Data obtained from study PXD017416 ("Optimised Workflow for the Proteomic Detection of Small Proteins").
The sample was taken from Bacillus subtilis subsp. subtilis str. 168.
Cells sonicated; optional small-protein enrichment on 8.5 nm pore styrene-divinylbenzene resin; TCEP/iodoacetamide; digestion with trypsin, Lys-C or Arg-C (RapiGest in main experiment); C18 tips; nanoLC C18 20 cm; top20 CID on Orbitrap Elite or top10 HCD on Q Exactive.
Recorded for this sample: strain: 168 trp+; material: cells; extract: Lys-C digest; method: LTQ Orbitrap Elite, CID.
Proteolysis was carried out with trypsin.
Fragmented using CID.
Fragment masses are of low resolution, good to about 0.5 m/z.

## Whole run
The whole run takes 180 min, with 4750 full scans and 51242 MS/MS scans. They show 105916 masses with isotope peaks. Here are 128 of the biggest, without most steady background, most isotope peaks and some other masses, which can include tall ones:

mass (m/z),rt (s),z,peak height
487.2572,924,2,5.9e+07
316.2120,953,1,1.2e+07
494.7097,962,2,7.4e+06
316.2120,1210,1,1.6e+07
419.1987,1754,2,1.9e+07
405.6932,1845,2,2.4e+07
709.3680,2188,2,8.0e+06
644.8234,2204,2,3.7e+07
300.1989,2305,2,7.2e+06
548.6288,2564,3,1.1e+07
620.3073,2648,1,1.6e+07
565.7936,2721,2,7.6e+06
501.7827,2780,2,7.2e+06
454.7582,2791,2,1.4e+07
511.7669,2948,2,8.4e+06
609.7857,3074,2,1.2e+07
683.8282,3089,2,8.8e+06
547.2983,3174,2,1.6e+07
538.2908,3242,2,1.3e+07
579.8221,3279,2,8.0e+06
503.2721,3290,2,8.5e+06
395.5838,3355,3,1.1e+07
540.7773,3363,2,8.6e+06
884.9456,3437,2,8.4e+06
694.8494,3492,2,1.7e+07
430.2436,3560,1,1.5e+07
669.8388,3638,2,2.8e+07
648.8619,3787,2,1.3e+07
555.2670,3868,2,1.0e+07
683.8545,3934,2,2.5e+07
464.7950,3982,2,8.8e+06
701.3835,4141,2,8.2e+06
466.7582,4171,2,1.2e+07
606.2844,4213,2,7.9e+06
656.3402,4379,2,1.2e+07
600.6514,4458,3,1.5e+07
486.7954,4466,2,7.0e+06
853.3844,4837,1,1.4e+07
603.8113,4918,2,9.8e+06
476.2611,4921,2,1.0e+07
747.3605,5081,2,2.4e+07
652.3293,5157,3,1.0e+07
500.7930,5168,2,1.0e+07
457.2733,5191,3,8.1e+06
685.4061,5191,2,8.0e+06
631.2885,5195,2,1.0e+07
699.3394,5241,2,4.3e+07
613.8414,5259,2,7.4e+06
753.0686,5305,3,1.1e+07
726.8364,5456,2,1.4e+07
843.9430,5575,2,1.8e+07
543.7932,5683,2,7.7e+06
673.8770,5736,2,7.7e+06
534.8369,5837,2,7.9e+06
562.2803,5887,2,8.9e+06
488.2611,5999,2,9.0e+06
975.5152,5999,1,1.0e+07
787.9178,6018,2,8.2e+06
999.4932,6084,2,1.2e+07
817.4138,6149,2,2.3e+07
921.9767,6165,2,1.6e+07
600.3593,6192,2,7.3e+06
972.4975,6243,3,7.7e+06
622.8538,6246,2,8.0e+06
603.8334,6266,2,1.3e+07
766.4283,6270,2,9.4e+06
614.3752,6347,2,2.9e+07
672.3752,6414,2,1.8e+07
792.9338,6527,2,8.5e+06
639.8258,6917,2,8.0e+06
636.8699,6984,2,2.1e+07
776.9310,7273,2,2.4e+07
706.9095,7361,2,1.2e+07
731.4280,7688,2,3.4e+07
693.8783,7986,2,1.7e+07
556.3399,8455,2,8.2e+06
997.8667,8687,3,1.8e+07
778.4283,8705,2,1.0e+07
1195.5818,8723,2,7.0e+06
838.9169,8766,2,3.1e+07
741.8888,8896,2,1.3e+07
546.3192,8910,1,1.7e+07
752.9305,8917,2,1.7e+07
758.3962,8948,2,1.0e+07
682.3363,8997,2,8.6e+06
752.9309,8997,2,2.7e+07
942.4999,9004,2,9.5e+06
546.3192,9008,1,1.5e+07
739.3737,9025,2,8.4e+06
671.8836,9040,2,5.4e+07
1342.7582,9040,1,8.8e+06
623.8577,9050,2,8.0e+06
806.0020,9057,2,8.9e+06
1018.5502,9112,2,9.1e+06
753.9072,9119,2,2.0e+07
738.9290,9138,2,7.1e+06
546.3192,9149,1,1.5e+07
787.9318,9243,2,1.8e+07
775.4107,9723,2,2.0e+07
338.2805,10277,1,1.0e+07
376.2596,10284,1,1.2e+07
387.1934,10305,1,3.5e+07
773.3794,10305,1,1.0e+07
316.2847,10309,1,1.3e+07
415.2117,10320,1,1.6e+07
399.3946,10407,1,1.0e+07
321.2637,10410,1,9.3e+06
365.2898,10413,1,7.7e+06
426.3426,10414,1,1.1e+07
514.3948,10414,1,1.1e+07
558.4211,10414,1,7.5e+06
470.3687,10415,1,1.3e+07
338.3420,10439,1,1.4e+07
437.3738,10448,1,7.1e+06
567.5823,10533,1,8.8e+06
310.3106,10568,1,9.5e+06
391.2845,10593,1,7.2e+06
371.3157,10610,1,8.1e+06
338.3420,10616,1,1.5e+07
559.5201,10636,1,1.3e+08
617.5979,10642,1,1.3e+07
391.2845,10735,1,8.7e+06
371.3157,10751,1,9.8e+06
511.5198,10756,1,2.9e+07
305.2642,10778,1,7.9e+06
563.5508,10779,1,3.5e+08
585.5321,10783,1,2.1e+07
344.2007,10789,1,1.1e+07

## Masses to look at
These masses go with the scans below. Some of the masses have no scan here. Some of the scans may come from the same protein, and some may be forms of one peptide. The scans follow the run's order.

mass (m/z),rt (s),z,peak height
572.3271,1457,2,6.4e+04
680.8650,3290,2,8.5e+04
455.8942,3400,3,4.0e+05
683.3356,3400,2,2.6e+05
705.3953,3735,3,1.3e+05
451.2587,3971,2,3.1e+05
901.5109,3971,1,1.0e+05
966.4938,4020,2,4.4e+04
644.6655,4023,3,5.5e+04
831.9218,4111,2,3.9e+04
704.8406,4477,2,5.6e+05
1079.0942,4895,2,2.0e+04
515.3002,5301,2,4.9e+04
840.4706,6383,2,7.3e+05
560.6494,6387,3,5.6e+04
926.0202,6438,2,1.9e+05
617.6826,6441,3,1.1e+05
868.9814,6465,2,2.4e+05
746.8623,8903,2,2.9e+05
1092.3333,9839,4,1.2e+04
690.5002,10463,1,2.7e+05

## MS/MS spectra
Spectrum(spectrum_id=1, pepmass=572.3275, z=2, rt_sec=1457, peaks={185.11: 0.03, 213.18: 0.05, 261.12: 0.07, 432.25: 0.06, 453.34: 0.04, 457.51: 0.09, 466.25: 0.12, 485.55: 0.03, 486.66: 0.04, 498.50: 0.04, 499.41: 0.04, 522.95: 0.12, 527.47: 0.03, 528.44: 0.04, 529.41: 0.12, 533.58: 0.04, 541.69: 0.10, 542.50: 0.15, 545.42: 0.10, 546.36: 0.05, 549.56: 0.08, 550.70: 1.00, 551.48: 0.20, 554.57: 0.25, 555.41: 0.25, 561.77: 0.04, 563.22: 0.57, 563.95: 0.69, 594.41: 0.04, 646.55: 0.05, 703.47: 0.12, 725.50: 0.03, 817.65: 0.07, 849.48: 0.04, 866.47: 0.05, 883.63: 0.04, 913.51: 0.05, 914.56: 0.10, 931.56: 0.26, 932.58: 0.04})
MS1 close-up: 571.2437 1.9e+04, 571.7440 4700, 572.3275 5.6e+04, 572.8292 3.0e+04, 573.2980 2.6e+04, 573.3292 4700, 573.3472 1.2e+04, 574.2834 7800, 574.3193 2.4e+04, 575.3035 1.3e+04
Best match: VLNNGTLK[+43.0058]NK
Estimated confidence: highly likely, 90%
Protein: Pyruvate kinase (pyk, P80885)
Interpreted peaks: 213.18: b2, 261.12: y2, 432.25: y3, 457.51: y8-H2O++, 466.25: y8++, 522.95: y9++, 527.47: y4-H2O, 528.44: y4-NH3, 545.42: y4, 563.22: precursor-H2O++, 646.55: y5, 703.47: y6, 817.65: y7, 866.47: b8-NH3, 883.63: b8, 913.51: y8-H2O, 914.56: y8-NH3, 931.56: y8, 932.58: y8 13C

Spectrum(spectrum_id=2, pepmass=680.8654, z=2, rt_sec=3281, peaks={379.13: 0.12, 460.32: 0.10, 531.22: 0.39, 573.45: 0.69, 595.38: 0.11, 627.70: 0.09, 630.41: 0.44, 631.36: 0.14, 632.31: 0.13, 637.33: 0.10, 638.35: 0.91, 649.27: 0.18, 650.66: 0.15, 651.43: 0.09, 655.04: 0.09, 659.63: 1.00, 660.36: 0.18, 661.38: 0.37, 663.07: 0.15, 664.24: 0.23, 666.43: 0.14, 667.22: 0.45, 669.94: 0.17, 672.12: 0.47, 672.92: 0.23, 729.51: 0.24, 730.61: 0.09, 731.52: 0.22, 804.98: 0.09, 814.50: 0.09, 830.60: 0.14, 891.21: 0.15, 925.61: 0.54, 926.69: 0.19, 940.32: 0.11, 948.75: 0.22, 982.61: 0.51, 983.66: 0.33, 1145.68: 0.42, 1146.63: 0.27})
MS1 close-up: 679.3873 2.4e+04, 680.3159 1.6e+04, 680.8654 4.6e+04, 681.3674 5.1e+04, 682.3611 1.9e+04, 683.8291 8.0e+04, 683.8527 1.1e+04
Best match: unknown

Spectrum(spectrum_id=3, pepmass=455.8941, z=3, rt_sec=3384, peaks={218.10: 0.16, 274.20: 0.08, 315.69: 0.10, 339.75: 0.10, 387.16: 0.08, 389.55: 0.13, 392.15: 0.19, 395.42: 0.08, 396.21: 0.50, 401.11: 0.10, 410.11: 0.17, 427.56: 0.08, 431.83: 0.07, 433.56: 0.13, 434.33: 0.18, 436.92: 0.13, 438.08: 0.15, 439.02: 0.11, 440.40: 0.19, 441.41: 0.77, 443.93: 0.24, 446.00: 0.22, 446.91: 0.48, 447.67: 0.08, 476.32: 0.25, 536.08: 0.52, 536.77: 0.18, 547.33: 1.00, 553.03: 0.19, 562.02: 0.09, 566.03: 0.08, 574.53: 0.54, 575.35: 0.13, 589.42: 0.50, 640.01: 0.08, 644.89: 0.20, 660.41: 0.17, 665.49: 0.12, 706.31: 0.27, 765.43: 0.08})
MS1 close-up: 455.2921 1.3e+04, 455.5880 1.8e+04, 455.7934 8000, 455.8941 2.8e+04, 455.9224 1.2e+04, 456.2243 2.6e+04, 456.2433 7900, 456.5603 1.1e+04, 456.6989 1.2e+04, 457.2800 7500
Best match: STDRDMIASLEK
Estimated confidence: almost certain, 99%
Protein: Pyruvate kinase (pyk, P80885)
Interpreted peaks: 274.20: y5++, 396.21: y7++, 436.92: b8-H2O++, 446.00: b8++, 476.32: y4, 536.77: b10-H2O++, 547.33: y5, 589.42: y10++, 640.01: y11++, 660.41: y6, 706.31: b6

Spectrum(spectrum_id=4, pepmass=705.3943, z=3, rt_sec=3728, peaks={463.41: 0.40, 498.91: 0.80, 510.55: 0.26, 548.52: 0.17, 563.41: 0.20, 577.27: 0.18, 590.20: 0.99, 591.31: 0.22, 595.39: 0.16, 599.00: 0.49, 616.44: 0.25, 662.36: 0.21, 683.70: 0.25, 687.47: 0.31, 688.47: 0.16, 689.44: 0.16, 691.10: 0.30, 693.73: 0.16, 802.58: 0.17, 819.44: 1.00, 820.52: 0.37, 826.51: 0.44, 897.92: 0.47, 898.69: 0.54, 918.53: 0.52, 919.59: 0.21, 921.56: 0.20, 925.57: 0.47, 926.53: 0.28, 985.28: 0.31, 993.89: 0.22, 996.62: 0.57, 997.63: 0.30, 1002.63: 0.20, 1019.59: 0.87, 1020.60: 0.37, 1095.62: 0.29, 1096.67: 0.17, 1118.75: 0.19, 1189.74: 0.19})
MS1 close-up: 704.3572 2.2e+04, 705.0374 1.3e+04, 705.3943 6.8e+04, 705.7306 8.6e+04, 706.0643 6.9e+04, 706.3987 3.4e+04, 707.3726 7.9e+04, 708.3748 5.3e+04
Best match: YRPQAPIVAVTVNDSISRK
Estimated confidence: almost certain, 99%
Protein: Pyruvate kinase (pyk, P80885)
Interpreted peaks: 463.41: b8++, 498.91: b9++, 510.55: y9++, 548.52: b10++, 595.39: y11++, 599.00: b11++, 616.44: b5, 819.44: y7, 820.52: y7 13C, 826.51: b7, 897.92: y17++, 918.53: y8, 919.59: y8 13C, 925.57: b8, 926.53: b8 13C, 996.62: b9, 997.63: b9 13C, 1019.59: y9, 1020.60: y9 13C, 1095.62: b10, 1096.67: b10 13C, 1118.75: y10, 1189.74: y11

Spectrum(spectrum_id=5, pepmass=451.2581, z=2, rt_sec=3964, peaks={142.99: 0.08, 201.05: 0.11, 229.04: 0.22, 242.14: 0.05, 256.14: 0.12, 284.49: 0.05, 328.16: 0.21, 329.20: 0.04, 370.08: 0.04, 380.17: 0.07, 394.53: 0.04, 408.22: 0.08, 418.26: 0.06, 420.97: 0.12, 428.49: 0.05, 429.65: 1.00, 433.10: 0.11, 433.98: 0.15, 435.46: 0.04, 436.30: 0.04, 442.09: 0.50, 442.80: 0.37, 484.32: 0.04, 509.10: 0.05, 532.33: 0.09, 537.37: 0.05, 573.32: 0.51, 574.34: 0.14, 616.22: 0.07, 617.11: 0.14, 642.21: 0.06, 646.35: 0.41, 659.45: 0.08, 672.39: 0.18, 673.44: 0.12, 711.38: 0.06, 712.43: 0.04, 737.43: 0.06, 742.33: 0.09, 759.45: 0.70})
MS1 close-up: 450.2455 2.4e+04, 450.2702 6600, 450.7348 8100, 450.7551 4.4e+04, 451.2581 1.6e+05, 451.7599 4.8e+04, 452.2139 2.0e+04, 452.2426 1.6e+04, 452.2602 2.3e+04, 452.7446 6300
Best match: [+43.0058]-VLNNGTLK
Estimated confidence: highly likely, 85%
Protein: Pyruvate kinase (pyk, P80885)
Interpreted peaks: 142.99: b1, 242.14: y2-H2O, 256.14: b2, 370.08: b3, 380.17: y7++, 418.26: y4, 442.09: precursor-H2O++, 484.32: b4, 532.33: y5, 642.21: b6, 646.35: y6, 737.43: b7-H2O, 742.33: y7-NH3, 759.45: y7

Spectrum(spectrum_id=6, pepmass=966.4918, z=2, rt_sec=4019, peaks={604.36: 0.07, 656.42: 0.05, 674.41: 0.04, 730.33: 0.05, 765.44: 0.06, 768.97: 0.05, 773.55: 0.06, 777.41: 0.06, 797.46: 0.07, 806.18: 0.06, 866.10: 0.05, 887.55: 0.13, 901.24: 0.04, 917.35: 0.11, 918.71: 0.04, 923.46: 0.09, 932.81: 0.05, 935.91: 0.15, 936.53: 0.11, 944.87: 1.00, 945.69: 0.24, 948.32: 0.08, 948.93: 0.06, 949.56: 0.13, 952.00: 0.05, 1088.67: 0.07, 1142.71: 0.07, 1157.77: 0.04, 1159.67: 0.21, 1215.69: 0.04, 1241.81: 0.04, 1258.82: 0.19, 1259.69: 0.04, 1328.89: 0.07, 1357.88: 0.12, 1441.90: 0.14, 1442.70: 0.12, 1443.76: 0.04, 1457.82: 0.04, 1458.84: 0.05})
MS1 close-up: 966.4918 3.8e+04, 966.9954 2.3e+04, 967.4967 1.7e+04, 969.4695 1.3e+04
Best match: SAYGPVVVAQNAK[+43.0058]EAEQK
Estimated confidence: more likely than not, 75%
Protein: Pyruvate kinase (pyk, P80885), if the peptide is right
Interpreted peaks: 604.36: y5, 656.42: b7-H2O, 674.41: b7, 773.55: b8, 806.18: y15++, 887.55: y16++, 923.46: y17++, 1088.67: y9, 1142.71: y10-NH3, 1157.77: b12, 1159.67: y10, 1241.81: y11-NH3, 1258.82: y11, 1259.69: y11 13C, 1328.89: b13, 1357.88: y12, 1457.82: b14

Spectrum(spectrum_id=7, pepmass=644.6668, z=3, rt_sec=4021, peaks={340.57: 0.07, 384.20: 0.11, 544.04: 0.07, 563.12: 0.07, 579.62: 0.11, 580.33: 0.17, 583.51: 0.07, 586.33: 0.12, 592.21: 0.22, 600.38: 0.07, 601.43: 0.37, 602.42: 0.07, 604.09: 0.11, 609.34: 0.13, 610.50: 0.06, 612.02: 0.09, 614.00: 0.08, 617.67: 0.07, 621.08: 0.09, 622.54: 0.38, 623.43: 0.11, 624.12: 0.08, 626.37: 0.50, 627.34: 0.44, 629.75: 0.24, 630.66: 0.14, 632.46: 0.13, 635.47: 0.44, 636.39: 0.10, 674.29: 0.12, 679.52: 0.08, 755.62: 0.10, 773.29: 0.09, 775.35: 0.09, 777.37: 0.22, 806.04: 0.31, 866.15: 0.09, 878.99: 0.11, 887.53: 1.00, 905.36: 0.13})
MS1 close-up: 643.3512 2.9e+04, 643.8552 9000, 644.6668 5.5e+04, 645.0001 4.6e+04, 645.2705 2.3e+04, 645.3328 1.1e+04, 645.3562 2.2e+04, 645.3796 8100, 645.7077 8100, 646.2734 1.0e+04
Best match: no reliable match

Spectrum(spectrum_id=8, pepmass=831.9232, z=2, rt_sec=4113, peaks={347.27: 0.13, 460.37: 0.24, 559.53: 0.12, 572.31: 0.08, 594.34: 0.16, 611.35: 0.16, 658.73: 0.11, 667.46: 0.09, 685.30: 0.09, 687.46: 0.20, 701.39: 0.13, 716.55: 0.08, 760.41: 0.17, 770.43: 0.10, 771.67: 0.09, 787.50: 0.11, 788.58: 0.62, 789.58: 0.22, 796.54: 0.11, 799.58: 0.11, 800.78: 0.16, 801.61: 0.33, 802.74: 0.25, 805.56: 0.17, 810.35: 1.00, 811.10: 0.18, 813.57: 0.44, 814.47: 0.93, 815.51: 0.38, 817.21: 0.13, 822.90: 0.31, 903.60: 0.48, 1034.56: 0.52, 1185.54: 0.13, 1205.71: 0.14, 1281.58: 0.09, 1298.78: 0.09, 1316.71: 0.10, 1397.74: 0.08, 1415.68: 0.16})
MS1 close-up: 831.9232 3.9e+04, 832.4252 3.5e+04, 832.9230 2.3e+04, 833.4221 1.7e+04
Best match: EAEQK[+43.0058]MTDGAVLVTK
Estimated confidence: highly likely, 90%
Protein: Pyruvate kinase (pyk, P80885)
Interpreted peaks: 347.27: y3, 460.37: y4, 559.53: y5, 611.35: b5-H2O, 667.46: y12++, 687.46: y7, 760.41: b6, 822.90: precursor-H2O++, 903.60: y9, 1034.56: y10, 1185.54: b11-H2O, 1205.71: y11, 1316.71: b12, 1397.74: b13-H2O, 1415.68: b13

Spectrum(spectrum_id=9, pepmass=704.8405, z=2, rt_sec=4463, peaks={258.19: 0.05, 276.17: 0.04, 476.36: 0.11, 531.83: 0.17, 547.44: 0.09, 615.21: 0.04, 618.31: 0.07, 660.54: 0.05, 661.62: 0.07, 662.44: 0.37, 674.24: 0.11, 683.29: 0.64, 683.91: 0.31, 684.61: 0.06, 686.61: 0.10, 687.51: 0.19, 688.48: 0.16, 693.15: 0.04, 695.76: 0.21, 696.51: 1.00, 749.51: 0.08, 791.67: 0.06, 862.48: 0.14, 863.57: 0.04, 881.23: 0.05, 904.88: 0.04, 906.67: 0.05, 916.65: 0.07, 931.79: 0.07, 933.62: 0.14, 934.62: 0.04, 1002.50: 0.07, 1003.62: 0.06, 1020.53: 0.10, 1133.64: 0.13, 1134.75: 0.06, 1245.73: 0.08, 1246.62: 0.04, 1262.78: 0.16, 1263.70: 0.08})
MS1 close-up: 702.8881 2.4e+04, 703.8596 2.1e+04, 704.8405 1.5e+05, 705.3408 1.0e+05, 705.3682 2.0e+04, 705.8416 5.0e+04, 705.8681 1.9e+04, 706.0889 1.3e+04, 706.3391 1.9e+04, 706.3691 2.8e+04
Relative to scan 3, this peptide measures about 43.01 Da heavier. Recurring here: scan 3's y4, y5 and y6. Moved by the same mass: scan 3's b6 to 749.51.
Best match: [+43.0058]-STDRDMIASLEK
Estimated confidence: more likely than not, 80%
Protein: Pyruvate kinase (pyk, P80885), if the peptide is right
Interpreted peaks: 258.19: y2-H2O, 276.17: y2, 476.36: y4, 531.83: y9++, 547.44: y5, 618.31: b5, 660.54: y6, 695.76: precursor-H2O++, 749.51: b6, 791.67: y7, 862.48: b7, 863.57: b7 13C, 906.67: y8, 933.62: b8, 934.62: b8 13C, 1002.50: b9-H2O, 1020.53: b9, 1133.64: b10, 1134.75: b10 13C, 1245.73: b11-NH3, 1246.62: b11-NH3 13C, 1262.78: b11, 1263.70: b11 13C

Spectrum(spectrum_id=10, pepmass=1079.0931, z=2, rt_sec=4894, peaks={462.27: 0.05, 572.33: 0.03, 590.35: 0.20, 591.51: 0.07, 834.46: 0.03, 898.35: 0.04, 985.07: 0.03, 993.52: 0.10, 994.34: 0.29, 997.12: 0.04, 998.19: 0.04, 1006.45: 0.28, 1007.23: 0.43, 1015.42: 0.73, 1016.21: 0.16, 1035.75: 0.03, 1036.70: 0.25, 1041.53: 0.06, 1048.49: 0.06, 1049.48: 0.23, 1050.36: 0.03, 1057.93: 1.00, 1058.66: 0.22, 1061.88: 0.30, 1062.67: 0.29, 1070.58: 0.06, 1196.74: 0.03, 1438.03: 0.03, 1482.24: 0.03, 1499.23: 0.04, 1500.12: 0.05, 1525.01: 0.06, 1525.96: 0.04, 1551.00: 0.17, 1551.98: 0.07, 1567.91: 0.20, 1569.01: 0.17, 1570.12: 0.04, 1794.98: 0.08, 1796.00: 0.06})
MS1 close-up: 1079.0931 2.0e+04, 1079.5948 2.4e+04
Best match: [+43.0058]-YRPQAPIVAVTVNDSISRK
Estimated confidence: less likely, 35%
Protein: Pyruvate kinase (pyk, P80885), if the peptide is right
Interpreted peaks: 572.33: y5-H2O, 590.35: y5, 591.51: y5 13C, 898.35: y17++, 1006.45: b18++, 1567.91: b14, 1569.01: b14 13C, 1794.98: y17, 1796.00: y17 13C

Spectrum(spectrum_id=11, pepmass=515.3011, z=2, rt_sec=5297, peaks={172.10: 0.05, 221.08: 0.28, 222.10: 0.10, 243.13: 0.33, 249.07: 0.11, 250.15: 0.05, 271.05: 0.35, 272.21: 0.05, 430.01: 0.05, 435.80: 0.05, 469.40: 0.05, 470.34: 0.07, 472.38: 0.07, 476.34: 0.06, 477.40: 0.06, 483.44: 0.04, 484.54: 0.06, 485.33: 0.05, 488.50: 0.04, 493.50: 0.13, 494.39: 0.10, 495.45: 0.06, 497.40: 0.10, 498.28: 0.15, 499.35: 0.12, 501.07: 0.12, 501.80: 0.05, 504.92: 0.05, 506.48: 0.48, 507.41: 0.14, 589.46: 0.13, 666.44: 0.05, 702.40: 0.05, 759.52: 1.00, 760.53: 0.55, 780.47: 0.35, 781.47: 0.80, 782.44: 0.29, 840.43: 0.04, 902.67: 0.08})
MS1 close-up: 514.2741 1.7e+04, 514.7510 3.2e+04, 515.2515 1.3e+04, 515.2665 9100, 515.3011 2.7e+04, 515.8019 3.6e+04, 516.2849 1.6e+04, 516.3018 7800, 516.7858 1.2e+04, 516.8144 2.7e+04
Best match: [+57.0215]-NVGILLDTK
Estimated confidence: highly likely, 85%
Protein: Pyruvate kinase (pyk, P80885)
Interpreted peaks: 172.10: b1, 243.13: a2, 271.05: b2, 430.01: y8++, 476.34: y4, 506.48: precursor-H2O++, 589.46: y5, 702.40: y6, 759.52: y7, 760.53: y7 13C

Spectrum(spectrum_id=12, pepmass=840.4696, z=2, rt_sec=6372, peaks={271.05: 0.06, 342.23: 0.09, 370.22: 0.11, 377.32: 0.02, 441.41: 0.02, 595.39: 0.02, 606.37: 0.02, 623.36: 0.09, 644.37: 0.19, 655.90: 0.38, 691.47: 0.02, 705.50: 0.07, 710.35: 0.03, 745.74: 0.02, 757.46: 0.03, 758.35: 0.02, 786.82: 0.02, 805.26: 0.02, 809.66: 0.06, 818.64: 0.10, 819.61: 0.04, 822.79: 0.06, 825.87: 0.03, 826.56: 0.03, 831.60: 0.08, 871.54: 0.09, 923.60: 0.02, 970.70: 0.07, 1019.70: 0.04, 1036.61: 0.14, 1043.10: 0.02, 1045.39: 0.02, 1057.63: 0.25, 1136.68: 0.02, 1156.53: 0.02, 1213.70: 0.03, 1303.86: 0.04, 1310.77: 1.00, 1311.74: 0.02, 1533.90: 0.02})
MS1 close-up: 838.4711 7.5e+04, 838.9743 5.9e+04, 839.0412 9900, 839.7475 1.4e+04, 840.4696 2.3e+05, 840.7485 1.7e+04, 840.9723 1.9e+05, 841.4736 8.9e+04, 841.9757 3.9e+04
Best match: GVNVPGVSVNLPGITEK
Estimated confidence: almost certain, 99%
Protein: Pyruvate kinase (pyk, P80885)
Interpreted peaks: 271.05: b3, 342.23: a4, 370.22: b4, 377.32: y3, 595.39: a7, 606.37: b7-NH3, 623.36: b7, 644.37: y6, 655.90: y13++, 705.50: y14++, 710.35: b8, 757.46: y7, 809.66: b9, 831.60: precursor-H2O++, 871.54: y8, 923.60: b10, 970.70: y9, 1019.70: b11-NH3, 1036.61: b11, 1057.63: y10, 1213.70: y12, 1303.86: b14, 1310.77: y13, 1311.74: y13 13C, 1533.90: b16

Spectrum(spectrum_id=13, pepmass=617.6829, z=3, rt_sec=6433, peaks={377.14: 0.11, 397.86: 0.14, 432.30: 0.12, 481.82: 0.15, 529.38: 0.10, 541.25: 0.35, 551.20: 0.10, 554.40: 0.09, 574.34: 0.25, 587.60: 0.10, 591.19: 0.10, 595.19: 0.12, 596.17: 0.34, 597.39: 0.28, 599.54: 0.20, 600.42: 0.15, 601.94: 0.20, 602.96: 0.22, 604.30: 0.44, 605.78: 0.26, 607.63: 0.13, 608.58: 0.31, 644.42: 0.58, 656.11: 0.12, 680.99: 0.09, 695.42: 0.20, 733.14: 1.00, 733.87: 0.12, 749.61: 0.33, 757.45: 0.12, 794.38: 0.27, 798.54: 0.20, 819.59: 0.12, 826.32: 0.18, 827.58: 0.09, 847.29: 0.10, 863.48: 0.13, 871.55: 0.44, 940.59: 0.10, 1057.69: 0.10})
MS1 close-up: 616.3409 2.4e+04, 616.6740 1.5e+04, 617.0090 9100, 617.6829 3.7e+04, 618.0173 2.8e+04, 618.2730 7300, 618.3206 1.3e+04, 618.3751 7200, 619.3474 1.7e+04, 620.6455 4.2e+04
Compared with scan 12, the neutral mass is about 171.10 Da heavier. Shared peaks include scan 12's y3, y6, y7, y8, y10 and y13++. Shifted by that mass: scan 12's b4 to 541.25 (b5 here), b7 to 794.38 (b8 here).
Best match: [+43.0058]-KGVNVPGVSVNLPGITEK
Estimated confidence: more likely than not, 65%
Not ruled out: K[+43.0058]GVNVPGVSVNLPGITEK - less likely, 15%
Protein: Pyruvate kinase (pyk, P80885), if the peptide is right
Interpreted peaks (top candidate): 377.14: y3, 397.86: b8++, 432.30: b9-H2O++, 481.82: b10-H2O++, 529.38: y10++ or y5-H2O, 541.25: b5, 604.30: b12++, 607.63: y12++, 644.42: y6, 656.11: y13++, 695.42: b7, 757.45: y7, 794.38: b8, 863.48: b9-H2O, 871.55: y8, 1057.69: y10

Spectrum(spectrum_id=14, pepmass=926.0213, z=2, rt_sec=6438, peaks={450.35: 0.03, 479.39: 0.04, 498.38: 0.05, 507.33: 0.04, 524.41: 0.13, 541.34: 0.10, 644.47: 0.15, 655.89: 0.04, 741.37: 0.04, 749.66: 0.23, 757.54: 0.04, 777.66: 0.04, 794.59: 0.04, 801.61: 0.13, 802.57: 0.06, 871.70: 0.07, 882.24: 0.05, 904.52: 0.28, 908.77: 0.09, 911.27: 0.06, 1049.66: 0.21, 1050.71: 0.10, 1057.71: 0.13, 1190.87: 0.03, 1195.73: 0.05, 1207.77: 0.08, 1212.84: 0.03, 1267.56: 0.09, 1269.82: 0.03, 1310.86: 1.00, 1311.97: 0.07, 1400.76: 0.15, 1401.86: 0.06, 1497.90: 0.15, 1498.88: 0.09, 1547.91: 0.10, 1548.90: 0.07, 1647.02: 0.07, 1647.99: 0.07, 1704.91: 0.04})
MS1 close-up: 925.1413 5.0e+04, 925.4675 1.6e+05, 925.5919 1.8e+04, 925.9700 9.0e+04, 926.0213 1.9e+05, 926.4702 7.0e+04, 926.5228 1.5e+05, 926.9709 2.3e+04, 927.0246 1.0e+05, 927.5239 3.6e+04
Best match: [+43.0058]-KGVNVPGVSVNLPGITEK
Estimated confidence: less likely, 20%
Not ruled out: K[+43.0058]GVNVPGVSVNLPGITEK - less likely, 20%
Protein: Pyruvate kinase (pyk, P80885), if the peptide is right
Interpreted peaks (top candidate): 524.41: b5-NH3, 541.34: b5, 644.47: y6, 655.89: y13++, 757.54: y7, 777.66: b8-NH3, 794.59: b8, 871.70: y8, 1057.71: y10, 1190.87: b12-NH3, 1195.73: y12-H2O, 1207.77: b12, 1310.86: y13, 1311.97: y13 13C, 1547.91: a16, 1704.91: b17

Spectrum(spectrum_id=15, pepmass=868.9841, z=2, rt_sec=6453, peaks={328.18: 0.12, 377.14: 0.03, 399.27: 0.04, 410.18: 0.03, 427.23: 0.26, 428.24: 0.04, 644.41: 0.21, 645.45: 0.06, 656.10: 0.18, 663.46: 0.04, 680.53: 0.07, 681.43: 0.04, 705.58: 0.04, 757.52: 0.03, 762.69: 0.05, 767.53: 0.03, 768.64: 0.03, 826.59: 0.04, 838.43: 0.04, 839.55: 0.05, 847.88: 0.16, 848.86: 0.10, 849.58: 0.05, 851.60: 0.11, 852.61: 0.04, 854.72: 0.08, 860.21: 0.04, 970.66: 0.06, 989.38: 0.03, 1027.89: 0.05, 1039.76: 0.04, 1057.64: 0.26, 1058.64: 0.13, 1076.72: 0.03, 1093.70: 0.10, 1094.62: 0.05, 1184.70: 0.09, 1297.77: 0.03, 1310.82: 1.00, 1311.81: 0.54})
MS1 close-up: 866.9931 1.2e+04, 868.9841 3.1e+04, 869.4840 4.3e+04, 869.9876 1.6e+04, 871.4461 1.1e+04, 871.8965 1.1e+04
Relative to scan 12, the neutral mass is about 57.03 Da heavier. Recurring here: scan 12's y3, y6, y7, y9, y10, y13, y13++ and y14++. Moved by the same mass: that scan's b3 to 328.18, b4 to 427.23, b7 to 680.53, b8 to 767.53, b11 to 1093.70.
Best match: [+57.0215]-GVNVPGVSVNLPGITEK
Estimated confidence: more likely than not, 70%
Protein: Pyruvate kinase (pyk, P80885), if the peptide is right
Interpreted peaks: 328.18: b3, 377.14: y3, 399.27: a4, 410.18: b4-NH3, 427.23: b4, 428.24: b4 13C, 644.41: y6, 645.45: y6 13C, 656.10: y13++, 663.46: b7-NH3, 680.53: b7, 681.43: b7 13C, 705.58: y14++, 757.52: y7, 762.69: y15++, 767.53: b8, 849.58: b9-NH3, 860.21: precursor-H2O++, 970.66: y9, 1039.76: y10-H2O, 1057.64: y10, 1058.64: y10 13C, 1076.72: b11-NH3, 1093.70: b11, 1094.62: b11 13C, 1310.82: y13, 1311.81: y13 13C

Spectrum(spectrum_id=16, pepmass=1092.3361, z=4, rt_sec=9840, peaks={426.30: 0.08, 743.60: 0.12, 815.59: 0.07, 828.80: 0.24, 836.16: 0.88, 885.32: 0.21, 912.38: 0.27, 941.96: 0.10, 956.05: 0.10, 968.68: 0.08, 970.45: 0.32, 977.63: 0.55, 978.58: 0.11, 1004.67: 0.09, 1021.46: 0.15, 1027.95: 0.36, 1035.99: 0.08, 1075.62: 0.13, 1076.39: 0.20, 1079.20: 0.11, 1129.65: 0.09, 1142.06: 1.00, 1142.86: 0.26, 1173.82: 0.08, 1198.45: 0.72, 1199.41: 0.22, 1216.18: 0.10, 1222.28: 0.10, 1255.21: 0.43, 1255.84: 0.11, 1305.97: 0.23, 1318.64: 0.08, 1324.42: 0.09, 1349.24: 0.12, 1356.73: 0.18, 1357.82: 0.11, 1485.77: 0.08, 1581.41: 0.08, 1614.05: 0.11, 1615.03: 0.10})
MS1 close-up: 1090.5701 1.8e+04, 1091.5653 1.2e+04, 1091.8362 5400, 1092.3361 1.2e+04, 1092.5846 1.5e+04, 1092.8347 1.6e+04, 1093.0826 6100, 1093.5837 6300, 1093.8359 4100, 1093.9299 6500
Best match: [+43.0058]-ISVTYEGLVHDVEQGSTILLDDGLIGLEVLDVDAAKREIK
Estimated confidence: less likely, 35%
Protein: Pyruvate kinase (pyk, P80885), if the peptide is right
Interpreted peaks: 426.30: b4-H2O, 743.60: b13++ or y13++, 815.59: y7, 828.80: y15++, 836.16: b15++, 885.32: y16++, 941.96: y17++, 970.45: y18++, 977.63: a9 or b18-H2O++, 1004.67: y28+++, 1027.95: y19++, 1142.06: y21++, 1198.45: y22++, 1255.21: y23++, 1349.24: y25++, 1356.73: b12 or y12, 1485.77: b13 or y13, 1614.05: b14, 1615.03: b14 13C

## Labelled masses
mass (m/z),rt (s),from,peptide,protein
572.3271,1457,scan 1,VLNNGTLK[+43.0058]NK,pyk
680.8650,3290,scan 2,unknown,-
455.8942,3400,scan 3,STDRDMIASLEK,pyk
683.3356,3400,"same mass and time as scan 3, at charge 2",STDRDMIASLEK,pyk
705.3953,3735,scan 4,YRPQAPIVAVTVNDSISRK,pyk
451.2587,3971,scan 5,[+43.0058]-VLNNGTLK,pyk
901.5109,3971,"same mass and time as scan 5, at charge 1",[+43.0058]-VLNNGTLK,pyk
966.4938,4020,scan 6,SAYGPVVVAQNAK[+43.0058]EAEQK (uncertain),"pyk, if the peptide is right"
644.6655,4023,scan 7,unknown,-
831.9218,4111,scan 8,EAEQK[+43.0058]MTDGAVLVTK,pyk
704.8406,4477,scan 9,[+43.0058]-STDRDMIASLEK (uncertain),"pyk, if the peptide is right"
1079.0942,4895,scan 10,[+43.0058]-YRPQAPIVAVTVNDSISRK (only a guess),"pyk, if the peptide is right"
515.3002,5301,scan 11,[+57.0215]-NVGILLDTK,pyk
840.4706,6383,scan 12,GVNVPGVSVNLPGITEK,pyk
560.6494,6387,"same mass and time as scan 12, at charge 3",GVNVPGVSVNLPGITEK,pyk
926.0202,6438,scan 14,[+43.0058]-KGVNVPGVSVNLPGITEK (only a guess),"pyk, if the peptide is right"
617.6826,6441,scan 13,[+43.0058]-KGVNVPGVSVNLPGITEK (uncertain),"pyk, if the peptide is right"
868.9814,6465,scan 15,[+57.0215]-GVNVPGVSVNLPGITEK (uncertain),"pyk, if the peptide is right"
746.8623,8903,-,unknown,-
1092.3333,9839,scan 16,[+43.0058]-ISVTYEGLVHDVEQGSTILLDDGLIGLEVLDVDAAKREIK (only a guess),"pyk, if the peptide is right"
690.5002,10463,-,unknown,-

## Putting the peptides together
- Scans 1, 3, 4, 5, 8, 11 and 12: 7 peptides of Pyruvate kinase (pyk, P80885). These scans cover residues 60-68, 146-155, 157-173, 392-410 and 499-525 of its 585 residues. Scans 6, 9, 10, 13, 14, 15 and 16 may belong here too.